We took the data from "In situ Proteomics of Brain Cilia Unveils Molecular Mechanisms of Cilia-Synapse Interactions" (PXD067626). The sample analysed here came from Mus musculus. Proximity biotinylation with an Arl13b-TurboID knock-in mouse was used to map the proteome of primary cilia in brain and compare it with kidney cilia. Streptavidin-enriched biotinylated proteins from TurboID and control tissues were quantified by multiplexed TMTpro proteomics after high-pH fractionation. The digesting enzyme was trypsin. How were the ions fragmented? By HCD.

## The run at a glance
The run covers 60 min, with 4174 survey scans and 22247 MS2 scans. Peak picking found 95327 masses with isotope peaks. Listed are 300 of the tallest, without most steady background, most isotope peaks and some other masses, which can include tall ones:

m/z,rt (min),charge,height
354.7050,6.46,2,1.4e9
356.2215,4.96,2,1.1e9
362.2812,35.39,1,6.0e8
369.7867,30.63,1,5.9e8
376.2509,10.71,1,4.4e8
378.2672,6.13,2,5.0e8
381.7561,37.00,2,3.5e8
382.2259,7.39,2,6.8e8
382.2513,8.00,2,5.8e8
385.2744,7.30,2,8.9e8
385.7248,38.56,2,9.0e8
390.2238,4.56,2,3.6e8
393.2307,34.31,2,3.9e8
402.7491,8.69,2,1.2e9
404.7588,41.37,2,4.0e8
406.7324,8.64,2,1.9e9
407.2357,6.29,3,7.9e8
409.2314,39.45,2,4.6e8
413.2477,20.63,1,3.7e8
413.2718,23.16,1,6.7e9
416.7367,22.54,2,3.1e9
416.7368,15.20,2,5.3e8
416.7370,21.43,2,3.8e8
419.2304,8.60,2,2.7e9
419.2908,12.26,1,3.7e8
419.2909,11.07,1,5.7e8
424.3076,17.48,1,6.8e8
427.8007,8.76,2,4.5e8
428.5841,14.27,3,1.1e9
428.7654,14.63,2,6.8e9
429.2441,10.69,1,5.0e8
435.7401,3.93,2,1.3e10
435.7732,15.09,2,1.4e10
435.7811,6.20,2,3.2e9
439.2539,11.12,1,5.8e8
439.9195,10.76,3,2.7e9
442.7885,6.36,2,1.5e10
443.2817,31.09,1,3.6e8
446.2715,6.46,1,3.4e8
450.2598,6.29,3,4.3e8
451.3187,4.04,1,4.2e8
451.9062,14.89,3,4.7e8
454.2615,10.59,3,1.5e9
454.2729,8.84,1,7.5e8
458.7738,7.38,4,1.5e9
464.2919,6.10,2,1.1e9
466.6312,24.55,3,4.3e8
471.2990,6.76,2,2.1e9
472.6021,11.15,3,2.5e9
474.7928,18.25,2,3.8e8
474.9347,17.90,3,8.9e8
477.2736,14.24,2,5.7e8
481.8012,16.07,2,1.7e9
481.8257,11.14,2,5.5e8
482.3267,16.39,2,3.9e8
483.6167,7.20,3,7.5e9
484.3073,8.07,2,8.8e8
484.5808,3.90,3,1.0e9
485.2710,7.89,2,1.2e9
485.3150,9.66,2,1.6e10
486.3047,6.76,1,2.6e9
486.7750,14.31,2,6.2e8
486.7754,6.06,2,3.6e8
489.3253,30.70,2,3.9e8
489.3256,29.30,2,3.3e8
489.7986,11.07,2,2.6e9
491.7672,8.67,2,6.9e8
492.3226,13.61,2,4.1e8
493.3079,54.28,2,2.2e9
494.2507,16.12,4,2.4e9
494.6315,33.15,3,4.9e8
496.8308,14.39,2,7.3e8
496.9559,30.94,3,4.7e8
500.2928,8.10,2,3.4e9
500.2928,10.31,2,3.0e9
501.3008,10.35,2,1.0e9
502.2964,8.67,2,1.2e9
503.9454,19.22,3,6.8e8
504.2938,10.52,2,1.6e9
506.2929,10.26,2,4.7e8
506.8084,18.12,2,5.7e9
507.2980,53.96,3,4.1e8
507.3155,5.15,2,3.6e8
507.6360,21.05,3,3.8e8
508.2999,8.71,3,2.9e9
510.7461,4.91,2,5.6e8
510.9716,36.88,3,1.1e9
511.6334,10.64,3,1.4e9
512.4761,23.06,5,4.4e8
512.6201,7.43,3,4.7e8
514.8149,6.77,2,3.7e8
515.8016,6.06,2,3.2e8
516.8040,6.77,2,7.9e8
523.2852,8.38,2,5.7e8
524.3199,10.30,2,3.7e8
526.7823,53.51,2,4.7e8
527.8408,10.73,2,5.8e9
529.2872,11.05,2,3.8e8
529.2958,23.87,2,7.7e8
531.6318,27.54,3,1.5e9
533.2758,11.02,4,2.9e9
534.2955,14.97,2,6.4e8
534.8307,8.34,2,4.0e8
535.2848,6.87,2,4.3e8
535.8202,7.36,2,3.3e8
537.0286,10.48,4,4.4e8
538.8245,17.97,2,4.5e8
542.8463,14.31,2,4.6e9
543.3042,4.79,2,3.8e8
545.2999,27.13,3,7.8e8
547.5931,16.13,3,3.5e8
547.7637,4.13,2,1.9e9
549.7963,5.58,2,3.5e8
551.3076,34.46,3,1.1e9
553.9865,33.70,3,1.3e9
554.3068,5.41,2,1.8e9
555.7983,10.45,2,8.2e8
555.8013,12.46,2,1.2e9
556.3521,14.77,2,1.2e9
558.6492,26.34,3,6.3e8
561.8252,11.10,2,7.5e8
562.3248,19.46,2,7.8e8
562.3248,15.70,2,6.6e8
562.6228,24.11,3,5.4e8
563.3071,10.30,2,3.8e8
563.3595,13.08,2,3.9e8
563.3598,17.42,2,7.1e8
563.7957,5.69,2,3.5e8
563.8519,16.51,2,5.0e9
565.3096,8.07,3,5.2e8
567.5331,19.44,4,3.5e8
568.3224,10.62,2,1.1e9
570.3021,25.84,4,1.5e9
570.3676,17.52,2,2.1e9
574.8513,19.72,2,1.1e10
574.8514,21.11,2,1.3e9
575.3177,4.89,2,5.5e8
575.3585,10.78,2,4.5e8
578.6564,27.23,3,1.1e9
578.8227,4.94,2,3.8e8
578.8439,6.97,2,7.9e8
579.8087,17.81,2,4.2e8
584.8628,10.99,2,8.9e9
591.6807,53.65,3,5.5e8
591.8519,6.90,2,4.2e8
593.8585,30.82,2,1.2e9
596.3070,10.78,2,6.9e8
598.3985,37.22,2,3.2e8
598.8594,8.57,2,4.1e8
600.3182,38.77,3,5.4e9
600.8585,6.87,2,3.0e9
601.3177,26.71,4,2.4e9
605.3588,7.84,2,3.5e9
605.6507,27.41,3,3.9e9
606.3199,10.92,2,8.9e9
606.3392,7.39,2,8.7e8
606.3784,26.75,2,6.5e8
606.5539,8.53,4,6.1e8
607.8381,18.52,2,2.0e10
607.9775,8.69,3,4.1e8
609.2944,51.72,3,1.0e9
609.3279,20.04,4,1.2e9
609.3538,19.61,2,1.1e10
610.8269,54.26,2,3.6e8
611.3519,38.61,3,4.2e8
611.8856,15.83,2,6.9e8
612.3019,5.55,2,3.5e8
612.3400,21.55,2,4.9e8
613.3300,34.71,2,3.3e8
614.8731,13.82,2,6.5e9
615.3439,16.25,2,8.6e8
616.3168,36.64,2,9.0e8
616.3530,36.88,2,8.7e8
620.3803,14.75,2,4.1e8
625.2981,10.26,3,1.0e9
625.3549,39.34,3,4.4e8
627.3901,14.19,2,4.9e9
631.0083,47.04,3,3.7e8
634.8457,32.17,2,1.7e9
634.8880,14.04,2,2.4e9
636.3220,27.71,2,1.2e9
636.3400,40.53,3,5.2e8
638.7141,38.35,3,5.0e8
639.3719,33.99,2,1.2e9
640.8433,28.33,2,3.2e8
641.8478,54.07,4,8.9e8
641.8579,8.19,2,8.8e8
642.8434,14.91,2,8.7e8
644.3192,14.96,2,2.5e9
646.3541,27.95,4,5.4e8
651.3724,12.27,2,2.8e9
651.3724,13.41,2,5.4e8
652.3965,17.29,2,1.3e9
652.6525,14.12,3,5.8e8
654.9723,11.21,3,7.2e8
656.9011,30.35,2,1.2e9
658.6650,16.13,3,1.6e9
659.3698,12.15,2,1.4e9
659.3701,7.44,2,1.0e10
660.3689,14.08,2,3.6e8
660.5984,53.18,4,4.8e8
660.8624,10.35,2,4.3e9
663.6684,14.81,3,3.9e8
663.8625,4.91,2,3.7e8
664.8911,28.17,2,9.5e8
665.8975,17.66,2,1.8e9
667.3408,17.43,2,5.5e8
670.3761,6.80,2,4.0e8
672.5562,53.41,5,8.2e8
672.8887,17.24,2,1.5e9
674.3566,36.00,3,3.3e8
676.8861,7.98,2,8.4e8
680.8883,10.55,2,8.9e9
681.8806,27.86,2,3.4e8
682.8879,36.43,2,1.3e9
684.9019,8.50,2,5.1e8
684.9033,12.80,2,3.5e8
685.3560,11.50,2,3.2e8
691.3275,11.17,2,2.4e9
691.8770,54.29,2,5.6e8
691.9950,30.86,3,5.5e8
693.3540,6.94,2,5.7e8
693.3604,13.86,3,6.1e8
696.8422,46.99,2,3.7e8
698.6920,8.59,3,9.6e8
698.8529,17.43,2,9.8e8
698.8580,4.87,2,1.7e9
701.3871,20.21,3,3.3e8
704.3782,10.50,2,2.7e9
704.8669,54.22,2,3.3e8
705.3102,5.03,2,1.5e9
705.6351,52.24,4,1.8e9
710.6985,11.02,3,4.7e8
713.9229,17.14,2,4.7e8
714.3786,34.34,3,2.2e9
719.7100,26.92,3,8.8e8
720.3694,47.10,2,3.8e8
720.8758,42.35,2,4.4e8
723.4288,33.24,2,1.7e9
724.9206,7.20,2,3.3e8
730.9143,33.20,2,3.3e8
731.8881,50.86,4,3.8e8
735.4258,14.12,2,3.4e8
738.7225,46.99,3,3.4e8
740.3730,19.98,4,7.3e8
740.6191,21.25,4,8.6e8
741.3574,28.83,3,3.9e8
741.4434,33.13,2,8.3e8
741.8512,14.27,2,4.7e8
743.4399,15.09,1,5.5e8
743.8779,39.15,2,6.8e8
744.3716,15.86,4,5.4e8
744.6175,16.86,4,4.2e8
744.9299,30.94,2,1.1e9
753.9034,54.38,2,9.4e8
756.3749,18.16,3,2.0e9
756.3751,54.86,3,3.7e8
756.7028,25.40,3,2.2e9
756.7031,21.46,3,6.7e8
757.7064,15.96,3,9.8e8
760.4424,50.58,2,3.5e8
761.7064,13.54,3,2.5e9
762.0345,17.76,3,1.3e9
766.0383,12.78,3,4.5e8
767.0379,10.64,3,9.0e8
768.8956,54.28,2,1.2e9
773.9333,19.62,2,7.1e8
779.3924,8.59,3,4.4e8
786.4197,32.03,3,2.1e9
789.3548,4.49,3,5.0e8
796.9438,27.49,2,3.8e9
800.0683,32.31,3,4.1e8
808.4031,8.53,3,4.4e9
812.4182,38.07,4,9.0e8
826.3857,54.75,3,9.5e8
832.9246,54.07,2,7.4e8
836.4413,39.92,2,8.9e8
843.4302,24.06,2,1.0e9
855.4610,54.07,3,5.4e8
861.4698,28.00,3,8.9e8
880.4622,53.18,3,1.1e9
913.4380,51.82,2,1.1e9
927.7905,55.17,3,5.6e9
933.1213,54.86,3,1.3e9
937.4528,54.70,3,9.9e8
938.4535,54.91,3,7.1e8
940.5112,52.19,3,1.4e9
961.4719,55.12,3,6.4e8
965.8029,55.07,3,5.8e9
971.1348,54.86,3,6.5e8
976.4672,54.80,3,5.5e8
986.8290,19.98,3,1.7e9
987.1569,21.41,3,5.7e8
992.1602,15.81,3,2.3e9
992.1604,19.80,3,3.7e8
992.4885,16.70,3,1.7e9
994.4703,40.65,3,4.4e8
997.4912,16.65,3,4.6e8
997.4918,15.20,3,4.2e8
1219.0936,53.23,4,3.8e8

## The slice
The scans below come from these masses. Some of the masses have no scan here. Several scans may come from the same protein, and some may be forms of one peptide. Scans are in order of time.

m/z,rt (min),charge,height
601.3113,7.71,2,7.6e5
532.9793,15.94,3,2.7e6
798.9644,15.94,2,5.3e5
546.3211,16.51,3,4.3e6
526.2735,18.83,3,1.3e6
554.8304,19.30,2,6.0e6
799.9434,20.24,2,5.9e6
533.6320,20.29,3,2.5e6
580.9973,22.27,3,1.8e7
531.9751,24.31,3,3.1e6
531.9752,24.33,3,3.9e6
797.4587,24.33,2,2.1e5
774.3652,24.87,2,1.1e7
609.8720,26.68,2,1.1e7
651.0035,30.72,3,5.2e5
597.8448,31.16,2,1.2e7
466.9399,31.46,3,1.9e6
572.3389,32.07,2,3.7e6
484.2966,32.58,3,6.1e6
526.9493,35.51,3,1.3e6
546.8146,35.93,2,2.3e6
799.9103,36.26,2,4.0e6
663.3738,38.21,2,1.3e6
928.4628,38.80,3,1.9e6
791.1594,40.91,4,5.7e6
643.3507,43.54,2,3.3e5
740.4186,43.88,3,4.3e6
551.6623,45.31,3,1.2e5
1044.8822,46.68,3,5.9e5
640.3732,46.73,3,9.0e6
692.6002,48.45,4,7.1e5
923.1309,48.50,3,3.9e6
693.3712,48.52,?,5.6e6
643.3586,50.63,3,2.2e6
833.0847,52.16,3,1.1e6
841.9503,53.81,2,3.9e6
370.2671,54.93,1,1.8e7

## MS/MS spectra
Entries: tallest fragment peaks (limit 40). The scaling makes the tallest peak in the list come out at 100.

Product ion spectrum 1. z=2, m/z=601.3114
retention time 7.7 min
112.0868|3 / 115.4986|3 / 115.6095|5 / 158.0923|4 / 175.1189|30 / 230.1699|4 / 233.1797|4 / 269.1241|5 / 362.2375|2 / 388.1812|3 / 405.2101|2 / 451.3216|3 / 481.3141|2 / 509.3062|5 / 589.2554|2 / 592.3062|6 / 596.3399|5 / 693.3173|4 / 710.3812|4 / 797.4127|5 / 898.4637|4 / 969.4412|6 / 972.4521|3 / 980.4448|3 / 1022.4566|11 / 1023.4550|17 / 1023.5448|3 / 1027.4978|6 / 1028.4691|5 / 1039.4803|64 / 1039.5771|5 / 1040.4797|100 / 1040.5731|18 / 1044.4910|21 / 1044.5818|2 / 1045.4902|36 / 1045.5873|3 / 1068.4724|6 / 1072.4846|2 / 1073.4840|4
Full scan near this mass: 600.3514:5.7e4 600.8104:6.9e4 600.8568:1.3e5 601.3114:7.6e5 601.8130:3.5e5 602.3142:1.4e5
Candidates:
1. (tmtpro)-GFSNSTER | 0.99
From: Inactive tyrosine-protein kinase PEAK1 (Peak1, Q69Z38)
Labelled peaks:
175.1189 → y1
592.3062 → precursor-H2O²⁺
1027.4978 → b7
509.3062 → b2
797.4127 → b5
596.3399 → b3
898.4637 → b6
158.0923 → y1-NH3
710.3812 → b4
693.3173 → y6
112.0868 → imm R-NH3
388.1812 → y3-NH3
481.3141 → a2
589.2554 → y5-NH3
405.2101 → y3
362.2375 → b1

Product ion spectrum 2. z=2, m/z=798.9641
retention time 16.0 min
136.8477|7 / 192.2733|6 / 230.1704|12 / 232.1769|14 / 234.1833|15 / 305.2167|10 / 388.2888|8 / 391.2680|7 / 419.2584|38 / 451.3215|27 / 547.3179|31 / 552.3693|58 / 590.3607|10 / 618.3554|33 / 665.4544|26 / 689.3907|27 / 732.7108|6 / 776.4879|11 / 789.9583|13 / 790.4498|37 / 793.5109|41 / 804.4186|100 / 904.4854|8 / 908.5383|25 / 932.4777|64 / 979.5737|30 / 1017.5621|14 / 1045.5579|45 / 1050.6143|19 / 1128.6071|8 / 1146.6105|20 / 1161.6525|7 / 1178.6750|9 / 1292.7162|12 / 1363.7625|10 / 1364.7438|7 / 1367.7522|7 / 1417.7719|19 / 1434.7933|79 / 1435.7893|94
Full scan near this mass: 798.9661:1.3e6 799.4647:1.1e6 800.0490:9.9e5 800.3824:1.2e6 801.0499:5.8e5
Candidates:
1. (tmtpro)-NQAADQITK(tmtpro) | 0.99
From: Succinate--CoA ligase [GDP-forming] subunit beta, mitochondrial (Suclg2, Q9Z2I8)
Labelled peaks:
804.4186 → b5
932.4777 → b6
552.3693 → y2
1045.5579 → b7
793.5109 → y4
419.2584 → b1
790.4498 → precursor-NH3²⁺
618.3554 → b3
547.3179 → b2
979.5737 → y6
689.3907 → b4
451.3215 → y1
665.4544 → y3
908.5383 → y5
1146.6105 → b8
1050.6143 → y7
1017.5621 → a7
789.9583 → precursor-H2O²⁺
776.4879 → y4-NH3
590.3607 → a3
305.2167 → whole tag
1178.6750 → y8
904.4854 → a6
1128.6071 → b8-H2O
391.2680 → a1
1161.6525 → y8-NH3

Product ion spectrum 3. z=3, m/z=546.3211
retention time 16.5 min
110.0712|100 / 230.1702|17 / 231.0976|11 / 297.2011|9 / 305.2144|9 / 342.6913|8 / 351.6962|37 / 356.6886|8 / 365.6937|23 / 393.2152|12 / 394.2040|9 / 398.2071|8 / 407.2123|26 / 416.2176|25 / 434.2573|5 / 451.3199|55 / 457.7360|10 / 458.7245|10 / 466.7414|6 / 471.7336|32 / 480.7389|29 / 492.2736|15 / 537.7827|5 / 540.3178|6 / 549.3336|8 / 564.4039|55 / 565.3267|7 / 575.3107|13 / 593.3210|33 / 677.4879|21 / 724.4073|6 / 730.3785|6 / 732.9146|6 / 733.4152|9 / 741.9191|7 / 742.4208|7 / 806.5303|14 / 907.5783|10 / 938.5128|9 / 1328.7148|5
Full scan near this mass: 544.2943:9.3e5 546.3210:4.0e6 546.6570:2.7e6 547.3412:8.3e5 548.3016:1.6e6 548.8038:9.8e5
Candidates: no peptide assigned

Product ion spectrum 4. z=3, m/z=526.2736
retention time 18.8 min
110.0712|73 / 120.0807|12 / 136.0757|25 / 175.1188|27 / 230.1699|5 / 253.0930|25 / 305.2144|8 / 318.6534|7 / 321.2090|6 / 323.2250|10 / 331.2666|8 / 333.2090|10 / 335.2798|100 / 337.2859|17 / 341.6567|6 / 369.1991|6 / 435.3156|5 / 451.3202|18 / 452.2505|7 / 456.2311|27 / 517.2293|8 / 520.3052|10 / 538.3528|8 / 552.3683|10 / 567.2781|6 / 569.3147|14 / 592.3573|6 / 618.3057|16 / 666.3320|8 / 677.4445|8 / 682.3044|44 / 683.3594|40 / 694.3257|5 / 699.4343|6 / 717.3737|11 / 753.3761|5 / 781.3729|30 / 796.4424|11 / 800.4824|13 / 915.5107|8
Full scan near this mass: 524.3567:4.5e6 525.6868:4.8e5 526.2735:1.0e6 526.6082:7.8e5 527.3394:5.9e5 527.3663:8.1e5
Candidates:
1. (tmtpro)-M(ox)DDVINISGHR | 0.99
From: Acetyl-coenzyme A synthetase 2-like, mitochondrial (Acss1, Q99NB1)
Labelled peaks:
110.0712 → imm H
682.3044 → b3
683.3594 → y6
781.3729 → b4
175.1188 → y1
456.2311 → y4
618.3057 → b3-CH4SO
569.3147 → y5
717.3737 → b4-CH4SO
796.4424 → y7
666.3320 → y6-NH3
305.2144 → whole tag
452.2505 → b1
369.1991 → y3
567.2781 → b2
753.3761 → a4

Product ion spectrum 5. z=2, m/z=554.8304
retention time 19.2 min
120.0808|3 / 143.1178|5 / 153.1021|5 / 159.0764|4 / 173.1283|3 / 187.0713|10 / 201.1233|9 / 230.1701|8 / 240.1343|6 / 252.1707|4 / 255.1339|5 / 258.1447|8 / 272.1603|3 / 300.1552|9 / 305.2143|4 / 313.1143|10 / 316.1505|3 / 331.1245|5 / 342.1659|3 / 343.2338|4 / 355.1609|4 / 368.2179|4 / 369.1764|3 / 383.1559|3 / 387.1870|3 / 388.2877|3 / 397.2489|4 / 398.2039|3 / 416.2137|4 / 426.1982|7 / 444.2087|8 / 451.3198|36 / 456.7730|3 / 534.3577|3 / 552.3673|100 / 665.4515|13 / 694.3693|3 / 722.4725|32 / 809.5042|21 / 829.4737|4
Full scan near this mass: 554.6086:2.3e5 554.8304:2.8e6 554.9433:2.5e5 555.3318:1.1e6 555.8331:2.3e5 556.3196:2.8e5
Candidates:
1. ADLSGITK(tmtpro) | 0.99
From: Alpha-1-antiproteinase (SERPINA1, P34955, Bos taurus), a common contaminant
Labelled peaks:
552.3673 → y2
451.3198 → y1
722.4725 → y4
809.5042 → y5
665.4515 → y3
187.0713 → b2
201.1233 → internal LS
300.1552 → b3
444.2087 → b5
258.1447 → internal LSG
426.1982 → b5-H2O
240.1343 → internal LSG-H2O
159.0764 → a2
305.2143 → whole tag
416.2137 → a5
387.1870 → b4
272.1603 → a3
316.1505 → internal DLS
173.1283 → internal LS-CO
534.3577 → y2-H2O
369.1764 → b4-H2O

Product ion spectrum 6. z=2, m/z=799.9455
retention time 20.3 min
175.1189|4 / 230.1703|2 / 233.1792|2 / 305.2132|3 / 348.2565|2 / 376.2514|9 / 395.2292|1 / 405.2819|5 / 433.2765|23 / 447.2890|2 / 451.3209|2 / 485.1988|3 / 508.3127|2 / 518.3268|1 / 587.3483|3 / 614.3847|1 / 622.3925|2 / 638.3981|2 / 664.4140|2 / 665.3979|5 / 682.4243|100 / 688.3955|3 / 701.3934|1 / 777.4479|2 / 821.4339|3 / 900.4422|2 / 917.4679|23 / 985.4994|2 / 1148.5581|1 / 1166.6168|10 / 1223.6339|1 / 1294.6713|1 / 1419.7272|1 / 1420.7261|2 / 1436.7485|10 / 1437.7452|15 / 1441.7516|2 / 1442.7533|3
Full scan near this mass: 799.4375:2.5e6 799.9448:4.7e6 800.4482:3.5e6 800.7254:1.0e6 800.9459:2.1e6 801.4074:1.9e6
Candidates:
1. (tmtpro)-QPGNTDPPTVIR | 0.90
From: Low-density lipoprotein receptor-related protein 2 (Lrp2, A2ARV4)
Labelled peaks:
682.4243 → y6
433.2765 → b1
917.4679 → b6
1166.6168 → y11
665.3979 → y6-NH3
405.2819 → a1
175.1189 → y1
485.1988 → internal PGNTD
305.2132 → whole tag
587.3483 → b3
900.4422 → b6-NH3
508.3127 → internal PPTVI
664.4140 → y6-H2O
395.2292 → internal PPTV
701.3934 → b4
1294.6713 → b10-NH3

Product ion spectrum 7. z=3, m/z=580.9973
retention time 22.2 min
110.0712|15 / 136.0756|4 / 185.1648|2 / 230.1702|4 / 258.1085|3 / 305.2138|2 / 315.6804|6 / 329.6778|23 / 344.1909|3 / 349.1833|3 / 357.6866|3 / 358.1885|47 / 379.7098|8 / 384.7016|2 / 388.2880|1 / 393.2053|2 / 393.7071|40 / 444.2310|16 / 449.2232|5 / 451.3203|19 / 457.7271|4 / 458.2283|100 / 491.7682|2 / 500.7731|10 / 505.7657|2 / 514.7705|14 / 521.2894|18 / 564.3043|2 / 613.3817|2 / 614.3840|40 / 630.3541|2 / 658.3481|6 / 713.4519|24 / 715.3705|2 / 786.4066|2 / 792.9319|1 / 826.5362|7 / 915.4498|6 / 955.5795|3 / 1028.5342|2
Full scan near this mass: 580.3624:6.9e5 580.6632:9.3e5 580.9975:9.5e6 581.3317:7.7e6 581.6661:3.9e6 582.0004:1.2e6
Candidates:
1. (tmtpro)-TDHGAEIVYK(tmtpro) | 0.99
From: Microtubule-associated protein tau (Mapt, P10637)
Labelled peaks:
458.2283 → b6²⁺
358.1885 → b4²⁺
614.3840 → y2
393.7071 → b5²⁺
713.4519 → y3
329.6778 → b3²⁺
451.3203 → y1
521.2894 → b2
110.0712 → imm H
514.7705 → b7²⁺
826.5362 → y4
658.3481 → b3
915.4498 → b6
449.2232 → b6-H2O²⁺
136.0756 → imm Y
349.1833 → b4-H2O²⁺
955.5795 → y5
258.1085 → internal GAE
786.4066 → b5
715.3705 → b4
1028.5342 → b7
630.3541 → a3
384.7016 → b5-H2O²⁺
305.2138 → whole tag
564.3043 → b8²⁺
505.7657 → b7-H2O²⁺

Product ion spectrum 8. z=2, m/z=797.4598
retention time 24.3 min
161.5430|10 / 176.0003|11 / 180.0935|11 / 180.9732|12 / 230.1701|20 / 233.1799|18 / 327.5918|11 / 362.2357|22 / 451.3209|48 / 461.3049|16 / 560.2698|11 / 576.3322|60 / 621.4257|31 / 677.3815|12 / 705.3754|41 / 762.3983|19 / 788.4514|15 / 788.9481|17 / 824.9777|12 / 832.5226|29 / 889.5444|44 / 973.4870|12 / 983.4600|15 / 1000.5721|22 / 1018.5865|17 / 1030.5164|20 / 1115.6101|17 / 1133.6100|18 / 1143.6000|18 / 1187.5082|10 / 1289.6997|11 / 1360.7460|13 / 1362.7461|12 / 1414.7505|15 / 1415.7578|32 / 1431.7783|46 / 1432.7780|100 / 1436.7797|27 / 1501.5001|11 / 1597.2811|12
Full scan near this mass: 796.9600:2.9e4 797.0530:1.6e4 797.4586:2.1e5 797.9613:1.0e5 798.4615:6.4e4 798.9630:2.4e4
Candidates:
1. (tmtpro)-GVDEGPNGLK(tmtpro) | 0.99
From: Glycerol-3-phosphate dehydrogenase [NAD(+)], cytoplasmic (Gpd1, P13707)
Labelled peaks:
576.3322 → b3
451.3209 → y1
889.5444 → y6
705.3754 → b4
621.4257 → y3
832.5226 → y5
362.2357 → b1
1000.5721 → y7-H2O
1030.5164 → b8
762.3983 → b5
1143.6000 → b9
1133.6100 → y8
788.9481 → precursor-NH3²⁺
1018.5865 → y7
1115.6101 → y8-H2O
461.3049 → b2
788.4514 → precursor-H2O²⁺
677.3815 → a4
973.4870 → b7

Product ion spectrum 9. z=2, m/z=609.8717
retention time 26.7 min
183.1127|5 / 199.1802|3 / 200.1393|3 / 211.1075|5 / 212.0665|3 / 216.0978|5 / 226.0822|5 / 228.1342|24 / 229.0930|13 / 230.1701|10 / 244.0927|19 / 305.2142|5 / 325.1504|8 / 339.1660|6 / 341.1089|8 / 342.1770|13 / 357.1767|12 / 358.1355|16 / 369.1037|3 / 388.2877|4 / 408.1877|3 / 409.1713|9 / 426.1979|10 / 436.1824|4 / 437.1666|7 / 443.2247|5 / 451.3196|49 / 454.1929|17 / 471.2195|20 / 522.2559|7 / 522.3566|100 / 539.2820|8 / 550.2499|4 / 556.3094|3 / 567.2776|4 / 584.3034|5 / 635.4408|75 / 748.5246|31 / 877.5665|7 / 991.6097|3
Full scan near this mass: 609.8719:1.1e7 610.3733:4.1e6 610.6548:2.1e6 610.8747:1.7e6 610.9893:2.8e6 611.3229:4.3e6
Candidates:
1. LNNELLAK(tmtpro) | 0.99
From: Alpha-1-antiproteinase (SERPINA1, P34955, Bos taurus), a common contaminant
Labelled peaks:
522.3566 → y2
635.4408 → y3
451.3196 → y1
748.5246 → y4
228.1342 → b2
471.2195 → b4
244.0927 → internal NE
454.1929 → b4-NH3
358.1355 → internal NNE
342.1770 → b3
229.0930 → internal NN
357.1767 → internal NEL
325.1504 → b3-NH3
877.5665 → y5
339.1660 → internal NEL-H2O
443.2247 → a4
226.0822 → internal NE-H2O
584.3034 → b5
216.0978 → internal NE-CO
211.1075 → b2-NH3
305.2142 → whole tag
567.2776 → b5-NH3
991.6097 → y6
200.1393 → a2
556.3094 → a5

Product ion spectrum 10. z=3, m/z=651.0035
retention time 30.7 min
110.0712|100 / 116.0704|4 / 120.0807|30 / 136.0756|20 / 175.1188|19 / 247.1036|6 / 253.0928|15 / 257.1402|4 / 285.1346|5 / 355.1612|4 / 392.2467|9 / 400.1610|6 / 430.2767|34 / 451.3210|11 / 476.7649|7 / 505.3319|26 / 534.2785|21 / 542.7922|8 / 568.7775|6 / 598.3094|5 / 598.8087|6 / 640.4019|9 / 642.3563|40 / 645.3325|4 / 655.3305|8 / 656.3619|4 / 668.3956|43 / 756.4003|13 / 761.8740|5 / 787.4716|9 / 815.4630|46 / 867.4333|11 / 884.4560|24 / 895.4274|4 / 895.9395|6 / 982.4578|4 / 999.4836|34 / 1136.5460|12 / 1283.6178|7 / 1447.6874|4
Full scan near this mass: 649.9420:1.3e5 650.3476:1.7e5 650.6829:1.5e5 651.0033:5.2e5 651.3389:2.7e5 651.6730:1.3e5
Candidates:
1. (tmtpro)-SIYFHDQNPDAALR | 0.99
From: Coatomer subunit epsilon (Cope, O89079)
Labelled peaks:
110.0712 → imm H
815.4630 → b4
668.3956 → b3
642.3563 → y6
999.4836 → y9
430.2767 → y4
120.0807 → imm F
505.3319 → b2
884.4560 → y8
534.2785 → b6²⁺
136.0756 → imm Y
175.1188 → y1
253.0928 → internal HD
756.4003 → y7
1136.5460 → y10
867.4333 → y8-NH3
392.2467 → b1
787.4716 → a4
640.4019 → a3
655.3305 → b8²⁺
1283.6178 → y11
476.7649 → b5²⁺
568.7775 → y10²⁺
400.1610 → internal FHD
598.8087 → b7²⁺ 13C
598.3094 → b7²⁺
285.1346 → internal FH
645.3325 → precursor-NH3³⁺
355.1612 → internal PDAA
257.1402 → internal FH-CO
982.4578 → y9-NH3

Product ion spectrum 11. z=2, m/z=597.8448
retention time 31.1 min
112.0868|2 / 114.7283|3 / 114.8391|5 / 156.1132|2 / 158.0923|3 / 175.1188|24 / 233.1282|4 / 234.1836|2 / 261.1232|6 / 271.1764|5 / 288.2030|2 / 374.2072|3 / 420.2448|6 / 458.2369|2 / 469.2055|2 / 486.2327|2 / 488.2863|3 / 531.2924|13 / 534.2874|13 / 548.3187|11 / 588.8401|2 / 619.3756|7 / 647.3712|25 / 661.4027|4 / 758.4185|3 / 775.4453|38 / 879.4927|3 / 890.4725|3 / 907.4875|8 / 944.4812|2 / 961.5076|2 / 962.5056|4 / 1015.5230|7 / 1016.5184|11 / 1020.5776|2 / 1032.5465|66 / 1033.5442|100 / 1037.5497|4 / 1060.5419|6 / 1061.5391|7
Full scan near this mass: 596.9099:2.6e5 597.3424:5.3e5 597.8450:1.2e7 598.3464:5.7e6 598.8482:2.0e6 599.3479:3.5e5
Candidates:
1. (tmtpro)-DNIPYLR | 0.98
From: Low-density lipoprotein receptor-related protein 2 (Lrp2, A2ARV4)
Labelled peaks:
775.4453 → y6
647.3712 → b3
175.1188 → y1
534.2874 → b2
531.2924 → y4-NH3
548.3187 → y4
907.4875 → b5
619.3756 → a3
261.1232 → internal PY
420.2448 → b1
271.1764 → y2-NH3
661.4027 → y5
233.1282 → internal PY-CO
758.4185 → y6-NH3
879.4927 → a5
158.0923 → y1-NH3
890.4725 → b5-NH3
374.2072 → internal IPY
288.2030 → y2
1020.5776 → b6
112.0868 → imm R-NH3
588.8401 → precursor-H2O²⁺

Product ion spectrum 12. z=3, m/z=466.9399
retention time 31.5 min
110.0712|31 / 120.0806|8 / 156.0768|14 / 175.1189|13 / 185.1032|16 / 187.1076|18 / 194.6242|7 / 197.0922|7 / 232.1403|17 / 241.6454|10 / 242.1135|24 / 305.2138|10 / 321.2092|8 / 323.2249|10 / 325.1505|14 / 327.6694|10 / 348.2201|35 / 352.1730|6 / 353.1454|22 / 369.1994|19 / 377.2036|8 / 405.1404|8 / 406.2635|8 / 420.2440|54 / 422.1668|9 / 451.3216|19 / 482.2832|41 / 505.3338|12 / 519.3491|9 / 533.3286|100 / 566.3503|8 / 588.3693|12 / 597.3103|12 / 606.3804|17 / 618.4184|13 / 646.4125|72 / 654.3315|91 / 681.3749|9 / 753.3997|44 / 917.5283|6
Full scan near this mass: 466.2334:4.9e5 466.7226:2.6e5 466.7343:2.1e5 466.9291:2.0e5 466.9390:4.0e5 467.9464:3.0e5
Candidates:
1. (tmtpro)-DLLVGDLHGR | 0.99
From: Low-density lipoprotein receptor-related protein 2 (Lrp2, A2ARV4)
Labelled peaks:
533.3286 → b2
654.3315 → y6
646.4125 → b3
420.2440 → b1
753.3997 → y7
482.2832 → y4
110.0712 → imm H
369.1994 → y3
232.1403 → y2
185.1032 → y3²⁺
175.1189 → y1
618.4184 → a3
505.3338 → a2
597.3103 → y5
241.6454 → y4²⁺
305.2138 → whole tag
327.6694 → y6²⁺
377.2036 → y7²⁺
917.5283 → b6
352.1730 → y3-NH3

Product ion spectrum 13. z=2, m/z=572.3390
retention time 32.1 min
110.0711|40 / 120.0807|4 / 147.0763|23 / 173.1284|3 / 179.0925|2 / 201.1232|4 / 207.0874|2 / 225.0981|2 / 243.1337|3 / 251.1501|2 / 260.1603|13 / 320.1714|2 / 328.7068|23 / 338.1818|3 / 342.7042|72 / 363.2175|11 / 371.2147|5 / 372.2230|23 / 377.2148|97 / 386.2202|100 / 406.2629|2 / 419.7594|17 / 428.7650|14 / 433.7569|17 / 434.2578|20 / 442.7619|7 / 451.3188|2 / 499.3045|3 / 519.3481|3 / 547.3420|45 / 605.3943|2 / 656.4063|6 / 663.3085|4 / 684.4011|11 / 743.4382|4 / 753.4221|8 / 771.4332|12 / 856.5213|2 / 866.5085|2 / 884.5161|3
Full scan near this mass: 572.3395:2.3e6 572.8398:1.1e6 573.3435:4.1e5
Candidates:
1. (tmtpro)-ELHSILQ | 0.99
From: Glycerol-3-phosphate dehydrogenase [NAD(+)], cytoplasmic (Gpd1, P13707)
Labelled peaks:
386.2202 → b4²⁺
377.2148 → b4-H2O²⁺
547.3420 → b2
110.0711 → imm H
147.0763 → y1
434.2578 → b1
433.7569 → b5-H2O²⁺
260.1603 → y2
771.4332 → b4
684.4011 → b3
753.4221 → b4-H2O
442.7619 → b5²⁺
656.4063 → a3
201.1232 → internal SI
743.4382 → a4
499.3045 → b6²⁺
173.1284 → internal SI-CO
338.1818 → internal LHS
519.3481 → a2
243.1337 → y2-NH3
884.5161 → b5
225.0981 → internal HS
866.5085 → b5-H2O
320.1714 → internal LHS-H2O
856.5213 → a5
251.1501 → internal LH
406.2629 → a1
207.0874 → internal HS-H2O

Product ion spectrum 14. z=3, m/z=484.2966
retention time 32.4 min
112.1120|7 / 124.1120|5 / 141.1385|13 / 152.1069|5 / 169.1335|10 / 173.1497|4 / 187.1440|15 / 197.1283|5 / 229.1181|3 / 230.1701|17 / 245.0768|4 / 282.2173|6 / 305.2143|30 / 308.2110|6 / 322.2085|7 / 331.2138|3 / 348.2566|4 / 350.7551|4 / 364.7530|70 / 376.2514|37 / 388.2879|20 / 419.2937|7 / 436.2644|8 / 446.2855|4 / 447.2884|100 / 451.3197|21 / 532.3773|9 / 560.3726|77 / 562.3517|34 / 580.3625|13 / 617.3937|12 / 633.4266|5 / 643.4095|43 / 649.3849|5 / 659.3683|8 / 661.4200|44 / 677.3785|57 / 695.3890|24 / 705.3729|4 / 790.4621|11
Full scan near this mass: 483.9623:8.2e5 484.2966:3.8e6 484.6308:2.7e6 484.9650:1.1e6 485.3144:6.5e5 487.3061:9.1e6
Candidates: unknown

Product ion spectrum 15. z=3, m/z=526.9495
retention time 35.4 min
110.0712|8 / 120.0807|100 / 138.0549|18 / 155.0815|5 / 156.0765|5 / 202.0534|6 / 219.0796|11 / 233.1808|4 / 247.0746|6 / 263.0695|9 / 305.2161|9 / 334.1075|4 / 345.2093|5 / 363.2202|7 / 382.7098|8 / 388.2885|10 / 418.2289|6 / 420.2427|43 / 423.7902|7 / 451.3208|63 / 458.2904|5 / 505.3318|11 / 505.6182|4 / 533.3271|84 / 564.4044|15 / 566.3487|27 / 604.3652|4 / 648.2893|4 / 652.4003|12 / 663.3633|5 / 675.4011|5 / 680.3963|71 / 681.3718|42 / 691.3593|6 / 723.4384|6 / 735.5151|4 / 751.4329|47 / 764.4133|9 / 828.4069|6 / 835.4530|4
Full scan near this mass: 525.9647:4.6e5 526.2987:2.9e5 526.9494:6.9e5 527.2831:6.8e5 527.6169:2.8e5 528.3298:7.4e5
Candidates:
1. (tmtpro)-DIFAM(ox)DDK(tmtpro) | 0.99
From: Succinate--CoA ligase [GDP-forming] subunit beta, mitochondrial (Suclg2, Q9Z2I8)
Labelled peaks:
120.0807 → imm F
533.3271 → b2
680.3963 → b3
451.3208 → y1
751.4329 → b4
420.2427 → b1
681.3718 → y3
566.3487 → y2
652.4003 → a3
219.0796 → internal AM(ox)
505.3318 → a2
764.4133 → y4-CH4SO
263.0695 → internal M(ox)D
305.2161 → whole tag
828.4069 → y4
723.4384 → a4
663.3633 → y3-H2O
334.1075 → internal AM(ox)D
505.6182 → precursor-CH4SO³⁺
835.4530 → y5-CH4SO

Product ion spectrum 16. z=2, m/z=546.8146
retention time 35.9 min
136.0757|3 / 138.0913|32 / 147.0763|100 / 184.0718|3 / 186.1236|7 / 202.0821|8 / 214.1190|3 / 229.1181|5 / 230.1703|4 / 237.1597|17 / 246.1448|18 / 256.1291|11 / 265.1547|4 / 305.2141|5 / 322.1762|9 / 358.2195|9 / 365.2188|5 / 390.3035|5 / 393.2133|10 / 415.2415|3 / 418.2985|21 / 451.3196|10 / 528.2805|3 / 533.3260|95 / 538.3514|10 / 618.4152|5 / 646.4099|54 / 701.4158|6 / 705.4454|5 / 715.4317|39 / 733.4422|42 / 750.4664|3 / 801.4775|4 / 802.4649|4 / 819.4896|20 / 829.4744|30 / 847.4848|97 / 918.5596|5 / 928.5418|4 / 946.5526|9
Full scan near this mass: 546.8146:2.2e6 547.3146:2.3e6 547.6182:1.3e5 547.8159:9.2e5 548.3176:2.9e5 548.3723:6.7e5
Candidates:
1. (tmtpro)-LDLSNVQ | 0.99
From: Microtubule-associated protein tau (Mapt, P10637)
Labelled peaks:
147.0763 → y1
847.4848 → b5
533.3260 → b2
646.4099 → b3
733.4422 → b4
715.4317 → b4-H2O
829.4744 → b5-H2O
418.2985 → b1
819.4896 → a5
246.1448 → y2
946.5526 → b6
202.0821 → internal SN
186.1236 → internal NV-CO
305.2141 → whole tag
390.3035 → a1
618.4152 → a3
918.5596 → a6
705.4454 → a4
229.1181 → y2-NH3
928.5418 → b6-H2O
214.1190 → internal NV
184.0718 → internal SN-H2O

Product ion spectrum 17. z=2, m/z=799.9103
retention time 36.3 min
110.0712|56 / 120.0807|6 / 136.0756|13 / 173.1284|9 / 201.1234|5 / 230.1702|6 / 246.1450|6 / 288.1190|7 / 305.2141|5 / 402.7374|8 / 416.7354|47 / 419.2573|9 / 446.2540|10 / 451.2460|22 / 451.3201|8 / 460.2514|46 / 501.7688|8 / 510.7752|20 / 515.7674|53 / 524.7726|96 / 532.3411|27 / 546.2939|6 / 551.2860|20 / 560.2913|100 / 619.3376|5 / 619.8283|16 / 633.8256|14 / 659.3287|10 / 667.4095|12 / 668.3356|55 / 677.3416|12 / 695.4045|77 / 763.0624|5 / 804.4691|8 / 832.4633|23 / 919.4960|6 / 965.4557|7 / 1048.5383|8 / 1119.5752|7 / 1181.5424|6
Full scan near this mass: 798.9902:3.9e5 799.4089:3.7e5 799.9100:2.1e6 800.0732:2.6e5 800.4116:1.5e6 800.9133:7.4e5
Candidates:
1. (tmtpro)-NLYHSEAFSIN | 0.99
From: Alpha-1-antiproteinase (SERPINA1, P34955, Bos taurus), a common contaminant
Labelled peaks:
560.2913 → b7²⁺
524.7726 → b6²⁺
695.4045 → b3
110.0712 → imm H
668.3356 → b9-H2O²⁺
515.7674 → b6-H2O²⁺
460.2514 → b5²⁺
532.3411 → b2
832.4633 → b4
451.2460 → b5-H2O²⁺
551.2860 → y5
633.8256 → b8²⁺
136.0756 → imm Y
677.3416 → b9²⁺
667.4095 → a3
419.2573 → b1
173.1284 → internal SI-CO
804.4691 → a4
1048.5383 → b6
288.1190 → internal SEA
1119.5752 → b7
120.0807 → imm F
246.1450 → y2
919.4960 → b5
201.1234 → internal SI
305.2141 → whole tag

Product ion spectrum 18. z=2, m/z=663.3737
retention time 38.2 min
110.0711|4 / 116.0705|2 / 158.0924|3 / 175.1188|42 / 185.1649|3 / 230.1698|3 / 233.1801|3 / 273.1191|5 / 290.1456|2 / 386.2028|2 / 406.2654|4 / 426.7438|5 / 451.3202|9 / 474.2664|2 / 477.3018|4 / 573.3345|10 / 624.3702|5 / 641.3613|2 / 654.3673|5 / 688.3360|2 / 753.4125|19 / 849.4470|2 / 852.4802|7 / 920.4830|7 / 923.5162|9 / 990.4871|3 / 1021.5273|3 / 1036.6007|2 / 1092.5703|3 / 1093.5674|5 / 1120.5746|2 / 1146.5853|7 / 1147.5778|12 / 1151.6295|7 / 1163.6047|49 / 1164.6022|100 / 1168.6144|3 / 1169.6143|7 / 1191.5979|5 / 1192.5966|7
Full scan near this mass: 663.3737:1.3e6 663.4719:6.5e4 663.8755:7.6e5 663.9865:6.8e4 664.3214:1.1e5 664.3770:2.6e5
Candidates:
1. (tmtpro)-TAFEVALDR | 0.99
From: Ankyrin repeat and SAM domain-containing protein 6 (Anks6, Q6GQX6)
Labelled peaks:
175.1188 → y1
753.4125 → b4
573.3345 → y5
923.5162 → b6
1151.6295 → b8
852.4802 → b5
920.4830 → y8
273.1191 → y2-NH3
624.3702 → b3
654.3673 → precursor-H2O²⁺
406.2654 → b1
477.3018 → b2
158.0924 → y1-NH3
849.4470 → y7
474.2664 → y4
1036.6007 → b7
386.2028 → y3-NH3
290.1456 → y2

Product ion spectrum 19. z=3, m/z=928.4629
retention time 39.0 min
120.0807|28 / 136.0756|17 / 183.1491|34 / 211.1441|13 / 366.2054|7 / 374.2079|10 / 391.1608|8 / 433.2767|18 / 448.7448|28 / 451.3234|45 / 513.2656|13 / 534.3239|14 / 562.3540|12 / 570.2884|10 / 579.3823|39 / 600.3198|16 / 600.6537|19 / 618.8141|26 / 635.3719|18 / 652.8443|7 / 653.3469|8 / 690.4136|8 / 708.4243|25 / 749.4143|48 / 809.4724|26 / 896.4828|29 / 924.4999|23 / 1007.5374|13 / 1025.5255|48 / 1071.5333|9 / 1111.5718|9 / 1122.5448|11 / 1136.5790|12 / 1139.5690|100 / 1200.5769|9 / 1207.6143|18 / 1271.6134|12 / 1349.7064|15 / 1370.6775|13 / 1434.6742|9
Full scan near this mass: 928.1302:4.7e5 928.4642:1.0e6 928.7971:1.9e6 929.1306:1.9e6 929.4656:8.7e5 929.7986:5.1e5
Candidates:
1. (tmtpro)-QTTNFENPIYAEM(ox)DTEQK(tmtpro) | 0.99
From: Low-density lipoprotein receptor-related protein 2 (Lrp2, A2ARV4)
Labelled peaks:
1139.5690 → b7
749.4143 → b4
1025.5255 → b6
451.3234 → y1
579.3823 → y2
183.1491 → internal PI-CO
896.4828 → b5
120.0807 → imm F
809.4724 → y4
708.4243 → y3
924.4999 → y5
635.3719 → b3
433.2767 → b1
1207.6143 → y8-CH4SO
136.0756 → imm Y
1349.7064 → b9
534.3239 → b2
1370.6775 → y9-CH4SO
1007.5374 → y6-CH4SO
211.1441 → internal PI
562.3540 → y2-NH3
1136.5790 → y7-CH4SO
1271.6134 → y8
1122.5448 → b7-NH3
374.2079 → internal PIY
1434.6742 → y9
1111.5718 → a7
1071.5333 → y6
1200.5769 → y7
391.1608 → internal NFE
690.4136 → y3-H2O

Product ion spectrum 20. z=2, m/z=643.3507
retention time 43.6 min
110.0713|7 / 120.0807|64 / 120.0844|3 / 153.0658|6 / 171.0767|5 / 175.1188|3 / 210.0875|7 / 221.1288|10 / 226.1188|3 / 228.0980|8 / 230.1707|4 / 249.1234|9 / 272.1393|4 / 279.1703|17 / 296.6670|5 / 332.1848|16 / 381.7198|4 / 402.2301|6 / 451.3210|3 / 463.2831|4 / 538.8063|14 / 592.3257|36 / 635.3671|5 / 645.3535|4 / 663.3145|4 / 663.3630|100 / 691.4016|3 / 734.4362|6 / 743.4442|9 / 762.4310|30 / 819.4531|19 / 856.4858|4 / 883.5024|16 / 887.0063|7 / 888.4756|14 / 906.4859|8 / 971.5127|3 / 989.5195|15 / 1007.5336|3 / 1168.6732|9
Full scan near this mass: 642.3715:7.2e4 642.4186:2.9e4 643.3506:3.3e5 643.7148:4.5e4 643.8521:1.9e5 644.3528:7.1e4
Candidates:
1. (tmtpro)-GTEAVGSTFL | 0.99
From: Alpha-1-antiproteinase (SERPINA1, P34955, Bos taurus), a common contaminant
Labelled peaks:
663.3630 → b4
120.0807 → imm F
592.3257 → b3
762.4310 → b5
819.4531 → b6
279.1703 → y2
989.5195 → b8-H2O
888.4756 → b7-H2O
221.1288 → internal TF-CO
249.1234 → internal TF
906.4859 → b7
734.4362 → a5
635.3671 → a4
645.3535 → b4-H2O
463.2831 → b2
1007.5336 → b8

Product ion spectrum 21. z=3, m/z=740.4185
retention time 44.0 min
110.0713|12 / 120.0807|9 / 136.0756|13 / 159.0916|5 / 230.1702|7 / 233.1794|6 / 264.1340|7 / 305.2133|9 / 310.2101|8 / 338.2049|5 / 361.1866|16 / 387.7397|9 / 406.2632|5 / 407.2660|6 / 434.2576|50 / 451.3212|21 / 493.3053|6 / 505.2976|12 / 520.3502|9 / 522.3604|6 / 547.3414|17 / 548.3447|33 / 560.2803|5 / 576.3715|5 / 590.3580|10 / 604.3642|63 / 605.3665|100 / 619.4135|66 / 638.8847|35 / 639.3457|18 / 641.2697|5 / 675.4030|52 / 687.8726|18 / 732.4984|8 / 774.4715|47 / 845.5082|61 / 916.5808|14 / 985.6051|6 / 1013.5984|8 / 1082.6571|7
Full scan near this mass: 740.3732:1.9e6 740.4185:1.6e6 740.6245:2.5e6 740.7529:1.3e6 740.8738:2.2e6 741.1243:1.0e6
Candidates:
1. (tmtpro)-EAVAVAPPPS(ph)PSLPAK(tmtpro) | 0.98
From: Low-density lipoprotein receptor-related protein 2 (Lrp2, A2ARV4)
Labelled peaks:
619.4135 → y3
604.3642 → b3
845.5082 → b6
675.4030 → b4
434.2576 → b1
774.4715 → b5
638.8847 → y10-H3PO4²⁺
451.3212 → y1
639.3457 → y9²⁺
687.8726 → y10²⁺
916.5808 → y6
505.2976 → b2
590.3580 → y9-H3PO4²⁺
305.2133 → whole tag
310.2101 → y3²⁺
732.4984 → y4
1082.6571 → y8-H3PO4
985.6051 → y7-H3PO4
493.3053 → y7-H3PO4²⁺
522.3604 → y2
406.2632 → a1
576.3715 → a3

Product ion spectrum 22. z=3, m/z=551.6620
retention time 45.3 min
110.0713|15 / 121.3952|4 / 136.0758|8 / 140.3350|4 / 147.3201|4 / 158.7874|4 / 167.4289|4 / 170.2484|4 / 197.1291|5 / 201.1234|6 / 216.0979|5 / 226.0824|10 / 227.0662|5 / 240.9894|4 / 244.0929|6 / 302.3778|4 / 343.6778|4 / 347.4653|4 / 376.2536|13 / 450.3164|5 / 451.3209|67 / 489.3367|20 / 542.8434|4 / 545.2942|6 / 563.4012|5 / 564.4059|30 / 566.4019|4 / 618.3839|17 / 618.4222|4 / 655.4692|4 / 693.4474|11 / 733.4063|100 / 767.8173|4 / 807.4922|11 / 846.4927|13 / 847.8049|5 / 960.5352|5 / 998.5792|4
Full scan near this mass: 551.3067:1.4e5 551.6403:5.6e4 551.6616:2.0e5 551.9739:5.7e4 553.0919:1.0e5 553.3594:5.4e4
Candidates:
1. (tmtpro)-ALEDINELK(tmtpro) | 0.99
From: E3 ubiquitin-protein ligase RNF213 (Rnf213, E9Q555)
Labelled peaks:
733.4063 → b4
451.3209 → y1
564.4059 → y2
489.3367 → b2
618.3839 → b3
846.4927 → b5
376.2536 → b1
807.4922 → y4
693.4474 → y3
226.0824 → internal NE-H2O
244.0929 → internal NE
960.5352 → b6
216.0979 → internal NE-CO

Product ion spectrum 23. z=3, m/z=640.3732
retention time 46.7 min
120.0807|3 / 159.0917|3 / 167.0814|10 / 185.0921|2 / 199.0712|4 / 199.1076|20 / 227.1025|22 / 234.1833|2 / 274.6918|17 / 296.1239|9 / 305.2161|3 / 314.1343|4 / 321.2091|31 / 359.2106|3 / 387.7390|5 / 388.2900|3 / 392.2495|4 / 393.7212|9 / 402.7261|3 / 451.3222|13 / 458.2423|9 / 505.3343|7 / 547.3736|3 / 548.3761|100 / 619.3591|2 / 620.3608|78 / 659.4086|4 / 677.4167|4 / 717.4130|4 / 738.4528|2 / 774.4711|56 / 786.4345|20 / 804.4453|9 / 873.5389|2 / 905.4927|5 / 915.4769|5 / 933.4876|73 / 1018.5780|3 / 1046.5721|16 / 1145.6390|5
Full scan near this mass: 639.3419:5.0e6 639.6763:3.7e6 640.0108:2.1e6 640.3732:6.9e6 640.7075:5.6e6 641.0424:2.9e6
Candidates:
1. (tmtpro)-SIDPSEIVPEPK(tmtpro) | 0.99
From: Low-density lipoprotein receptor-related protein 2 (Lrp2, A2ARV4)
Labelled peaks:
548.3761 → y2
620.3608 → b3
933.4876 → b6
774.4711 → y4
227.1025 → internal PE
786.4345 → b5-H2O
199.1076 → internal PE-CO
274.6918 → y2²⁺
1046.5721 → b7
451.3222 → y1
167.0814 → internal PS-H2O
296.1239 → internal PSE-H2O
804.4453 → b5
505.3343 → b2
915.4769 → b6-H2O
905.4927 → a6
1145.6390 → b8
387.7390 → y4²⁺
314.1343 → internal PSE
659.4086 → y3-H2O
677.4167 → y3
392.2495 → b1
717.4130 → b4
305.2161 → whole tag
1018.5780 → a7
873.5389 → y5
185.0921 → internal PS

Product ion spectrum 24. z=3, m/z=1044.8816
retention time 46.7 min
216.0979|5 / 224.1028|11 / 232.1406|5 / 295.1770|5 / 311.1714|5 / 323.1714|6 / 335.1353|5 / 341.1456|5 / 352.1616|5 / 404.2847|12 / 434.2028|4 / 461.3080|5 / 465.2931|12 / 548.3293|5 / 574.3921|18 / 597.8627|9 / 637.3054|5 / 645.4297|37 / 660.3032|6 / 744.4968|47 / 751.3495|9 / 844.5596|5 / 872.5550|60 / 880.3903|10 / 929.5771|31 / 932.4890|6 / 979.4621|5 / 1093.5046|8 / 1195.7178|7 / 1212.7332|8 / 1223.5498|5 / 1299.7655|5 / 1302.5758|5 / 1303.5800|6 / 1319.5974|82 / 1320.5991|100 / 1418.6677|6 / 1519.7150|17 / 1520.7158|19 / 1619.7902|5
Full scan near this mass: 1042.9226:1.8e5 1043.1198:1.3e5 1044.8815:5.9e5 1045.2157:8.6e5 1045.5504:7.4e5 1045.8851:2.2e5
Candidates:
1. (tmtpro)-VGLAVQGPSVSSQVTVPENVENQNYGR | 0.99
From: Low-density lipoprotein receptor-related protein 2 (Lrp2, A2ARV4)
Labelled peaks:
1320.5991 → y11 13C
1319.5974 → y11
872.5550 → b6
744.4968 → b5
645.4297 → b4
929.5771 → b7
1520.7158 → y13 13C
574.3921 → b3
1519.7150 → y13
404.2847 → b1
880.3903 → y7
751.3495 → y6
1093.5046 → y9
1212.7332 → b10
1195.7178 → b10-NH3
1303.5800 → y11-NH3 13C
1418.6677 → y12
660.3032 → y11²⁺
341.1456 → internal PEN
335.1353 → internal NYG
216.0979 → internal SQ
1299.7655 → b11
1302.5758 → y11-NH3
637.3054 → y5
844.5596 → a6
232.1406 → y2
979.4621 → y8
461.3080 → b2

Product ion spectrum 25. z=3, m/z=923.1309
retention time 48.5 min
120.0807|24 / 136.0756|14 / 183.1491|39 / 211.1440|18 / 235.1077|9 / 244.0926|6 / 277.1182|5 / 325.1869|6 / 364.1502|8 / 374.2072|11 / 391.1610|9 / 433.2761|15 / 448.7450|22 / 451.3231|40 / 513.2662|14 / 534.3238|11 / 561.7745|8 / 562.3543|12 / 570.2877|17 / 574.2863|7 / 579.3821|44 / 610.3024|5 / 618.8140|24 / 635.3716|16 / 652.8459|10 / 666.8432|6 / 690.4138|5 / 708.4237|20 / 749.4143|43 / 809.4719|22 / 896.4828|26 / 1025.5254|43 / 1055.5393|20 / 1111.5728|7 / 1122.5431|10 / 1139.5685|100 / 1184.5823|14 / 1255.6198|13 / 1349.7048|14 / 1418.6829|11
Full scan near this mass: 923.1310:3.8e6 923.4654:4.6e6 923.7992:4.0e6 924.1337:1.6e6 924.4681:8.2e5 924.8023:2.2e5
Against scan 19, the neutral mass is about 16.00 Da lighter. The peaks in common include scan 19's b5, b6, b7, b9, y1, y2, y3 and y4. Moved by the same mass: scan 19's y6 to 1055.5393, y7 to 1184.5823, y8 to 1255.6198, y9 to 1418.6829.
Candidates:
1. (tmtpro)-QTTNFENPIYAEMDTEQK(tmtpro) | 0.99
From: Low-density lipoprotein receptor-related protein 2 (Lrp2, A2ARV4)
Labelled peaks:
1139.5685 → b7
579.3821 → y2
749.4143 → b4
1025.5254 → b6
451.3231 → y1
183.1491 → internal PI-CO
896.4828 → b5
120.0807 → imm F
809.4719 → y4
708.4237 → y3
1055.5393 → y6
211.1440 → internal PI
635.3716 → b3
433.2761 → b1
1349.7048 → b9
136.0756 → imm Y
1184.5823 → y7
1255.6198 → y8
562.3543 → y2-NH3
1418.6829 → y9
534.3238 → b2
374.2072 → internal PIY
1122.5431 → b7-NH3
235.1077 → internal YA
391.1610 → internal NFE
364.1502 → internal YAE
1111.5728 → a7
574.2863 → internal PIYAE
244.0926 → internal EN
325.1869 → internal NPI
277.1182 → internal FE
690.4138 → y3-H2O

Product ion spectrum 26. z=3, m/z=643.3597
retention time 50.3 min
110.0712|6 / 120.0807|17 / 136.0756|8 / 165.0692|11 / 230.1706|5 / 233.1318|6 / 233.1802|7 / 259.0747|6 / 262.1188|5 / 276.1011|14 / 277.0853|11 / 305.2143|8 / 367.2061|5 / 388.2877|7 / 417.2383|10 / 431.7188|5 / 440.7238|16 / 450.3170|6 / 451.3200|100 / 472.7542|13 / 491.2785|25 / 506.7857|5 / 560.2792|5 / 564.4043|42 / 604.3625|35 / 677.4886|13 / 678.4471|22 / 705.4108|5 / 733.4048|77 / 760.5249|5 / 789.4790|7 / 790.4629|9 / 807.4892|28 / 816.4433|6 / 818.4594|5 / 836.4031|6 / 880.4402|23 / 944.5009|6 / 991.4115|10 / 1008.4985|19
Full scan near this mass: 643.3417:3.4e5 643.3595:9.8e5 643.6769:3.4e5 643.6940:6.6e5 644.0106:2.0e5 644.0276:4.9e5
Candidates:
1. (tmtpro)-ADLEM(ox)QIENLK(tmtpro) | 0.99
From: Keratin, type I cytoskeletal 17 (Krt17, Q9QWL7) (or a close relative), a common contaminant
Labelled peaks:
451.3200 → y1
733.4048 → b4
564.4043 → y2
604.3625 → b3
807.4892 → y4
491.2785 → b2
880.4402 → b5
678.4471 → y3
1008.4985 → b6
276.1011 → internal M(ox)Q
277.0853 → internal EM(ox)
790.4629 → y4-NH3
305.2143 → whole tag
789.4790 → y4-H2O
816.4433 → b5-CH4SO
259.0747 → internal EM(ox)-H2O
944.5009 → b6-CH4SO
705.4108 → a4

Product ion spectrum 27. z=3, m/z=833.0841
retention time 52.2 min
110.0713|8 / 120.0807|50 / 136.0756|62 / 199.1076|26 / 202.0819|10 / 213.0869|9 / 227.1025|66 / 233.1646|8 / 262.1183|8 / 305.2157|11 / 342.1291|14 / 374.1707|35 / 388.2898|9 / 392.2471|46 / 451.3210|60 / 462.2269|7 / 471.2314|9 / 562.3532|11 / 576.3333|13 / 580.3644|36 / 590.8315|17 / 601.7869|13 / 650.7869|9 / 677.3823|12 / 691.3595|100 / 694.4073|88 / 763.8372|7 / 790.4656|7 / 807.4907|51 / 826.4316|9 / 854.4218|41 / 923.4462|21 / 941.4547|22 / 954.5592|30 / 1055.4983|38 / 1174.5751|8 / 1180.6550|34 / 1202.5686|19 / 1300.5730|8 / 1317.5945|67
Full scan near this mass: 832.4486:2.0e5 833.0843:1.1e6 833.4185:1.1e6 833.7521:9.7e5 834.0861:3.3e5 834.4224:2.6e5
Candidates:
1. (tmtpro)-SPSDYSNFDPEFLNEK(tmtpro) | 0.99
From: Protein kinase C delta type (Prkcd, P28867)
Labelled peaks:
691.3595 → b4
694.4073 → y3
1317.5945 → b9
227.1025 → internal PE
136.0756 → imm Y
451.3210 → y1
807.4907 → y4
120.0807 → imm F
392.2471 → b1
854.4218 → b5
1055.4983 → b7
580.3644 → y2
374.1707 → internal PEF
1180.6550 → y7
954.5592 → y5
199.1076 → internal PE-CO
941.4547 → b6
923.4462 → b6-H2O
1202.5686 → b8
590.8315 → y7²⁺
342.1291 → internal DPE
576.3333 → b3
677.3823 → y3-NH3
562.3532 → y2-H2O
305.2157 → whole tag
202.0819 → internal SN
213.0869 → internal DP
826.4316 → a5
1300.5730 → b9-NH3
262.1183 → internal NF
1174.5751 → a8
790.4656 → y4-NH3

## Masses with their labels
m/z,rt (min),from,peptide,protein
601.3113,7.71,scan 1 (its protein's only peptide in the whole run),(tmtpro)-GFSNSTER,Peak1 (rests on one peptide)
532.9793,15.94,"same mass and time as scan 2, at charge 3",(tmtpro)-NQAADQITK(tmtpro),Suclg2
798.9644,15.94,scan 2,(tmtpro)-NQAADQITK(tmtpro),Suclg2
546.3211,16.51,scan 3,no label,-
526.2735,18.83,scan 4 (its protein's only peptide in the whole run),(tmtpro)-M(ox)DDVINISGHR,Acss1 (rests on one peptide)
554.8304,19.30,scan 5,ADLSGITK(tmtpro),"SERPINA1 of Bos taurus, a contaminant"
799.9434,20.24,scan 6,(tmtpro)-QPGNTDPPTVIR,Lrp2
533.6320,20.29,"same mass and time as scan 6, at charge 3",(tmtpro)-QPGNTDPPTVIR,Lrp2
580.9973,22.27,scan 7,(tmtpro)-TDHGAEIVYK(tmtpro),Mapt
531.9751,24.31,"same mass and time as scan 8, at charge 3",(tmtpro)-GVDEGPNGLK(tmtpro),Gpd1
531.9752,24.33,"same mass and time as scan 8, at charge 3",(tmtpro)-GVDEGPNGLK(tmtpro),Gpd1
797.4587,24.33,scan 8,(tmtpro)-GVDEGPNGLK(tmtpro),Gpd1
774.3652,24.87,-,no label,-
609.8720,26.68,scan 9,LNNELLAK(tmtpro),"SERPINA1 of Bos taurus, a contaminant"
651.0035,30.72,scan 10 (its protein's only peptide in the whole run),(tmtpro)-SIYFHDQNPDAALR,Cope (rests on one peptide)
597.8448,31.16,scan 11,(tmtpro)-DNIPYLR,Lrp2
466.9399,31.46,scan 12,(tmtpro)-DLLVGDLHGR,Lrp2
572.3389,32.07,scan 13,(tmtpro)-ELHSILQ,Gpd1
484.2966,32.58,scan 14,no label,-
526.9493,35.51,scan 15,(tmtpro)-DIFAM(ox)DDK(tmtpro),Suclg2
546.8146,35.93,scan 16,(tmtpro)-LDLSNVQ,Mapt
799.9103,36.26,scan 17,(tmtpro)-NLYHSEAFSIN,"SERPINA1 of Bos taurus, a contaminant"
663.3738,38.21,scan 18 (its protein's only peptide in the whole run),(tmtpro)-TAFEVALDR,Anks6 (rests on one peptide)
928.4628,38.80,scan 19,(tmtpro)-QTTNFENPIYAEM(ox)DTEQK(tmtpro),Lrp2
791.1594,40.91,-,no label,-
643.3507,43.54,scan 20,(tmtpro)-GTEAVGSTFL,"SERPINA1 of Bos taurus, a contaminant"
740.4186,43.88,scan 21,(tmtpro)-EAVAVAPPPS(ph)PSLPAK(tmtpro),Lrp2
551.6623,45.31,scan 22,(tmtpro)-ALEDINELK(tmtpro),Rnf213
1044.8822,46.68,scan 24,(tmtpro)-VGLAVQGPSVSSQVTVPENVENQNYGR,Lrp2
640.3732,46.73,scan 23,(tmtpro)-SIDPSEIVPEPK(tmtpro),Lrp2
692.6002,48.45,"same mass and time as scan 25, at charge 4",(tmtpro)-QTTNFENPIYAEMDTEQK(tmtpro),Lrp2
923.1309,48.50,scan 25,(tmtpro)-QTTNFENPIYAEMDTEQK(tmtpro),Lrp2
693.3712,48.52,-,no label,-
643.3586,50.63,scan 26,(tmtpro)-ADLEM(ox)QIENLK(tmtpro),"Krt17 (or a close relative), a contaminant"
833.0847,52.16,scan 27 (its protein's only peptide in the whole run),(tmtpro)-SPSDYSNFDPEFLNEK(tmtpro),Prkcd (rests on one peptide)
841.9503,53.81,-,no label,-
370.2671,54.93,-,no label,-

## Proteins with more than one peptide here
- Scans 2 and 15: 2 peptides of Succinate--CoA ligase [GDP-forming] subunit beta, mitochondrial (Suclg2, Q9Z2I8). These scans cover residues 220-228 and 273-280 of its 433 residues.
- Scans 5, 9, 17 and 20: 4 peptides of Alpha-1-antiproteinase (SERPINA1, P34955, Bos taurus), a common contaminant. These scans cover residues 158-168, 289-296, 338-345 and 366-375 of its 416 residues.
- Scans 6, 11, 12, 19, 21, 23, 24 and 25: 7 peptides of Low-density lipoprotein receptor-related protein 2 (Lrp2, A2ARV4). These scans cover residues 402-411, 2000-2006, 2307-2318, 4536-4574 and 4597-4630 of its 4660 residues.
- Scans 7 and 16: 2 peptides of Microtubule-associated protein tau (Mapt, P10637). These scans cover residues 574-580 and 678-687 of its 733 residues.
- Scans 8 and 13: 2 peptides of Glycerol-3-phosphate dehydrogenase [NAD(+)], cytoplasmic (Gpd1, P13707). These scans cover residues 121-130 and 305-311 of its 349 residues.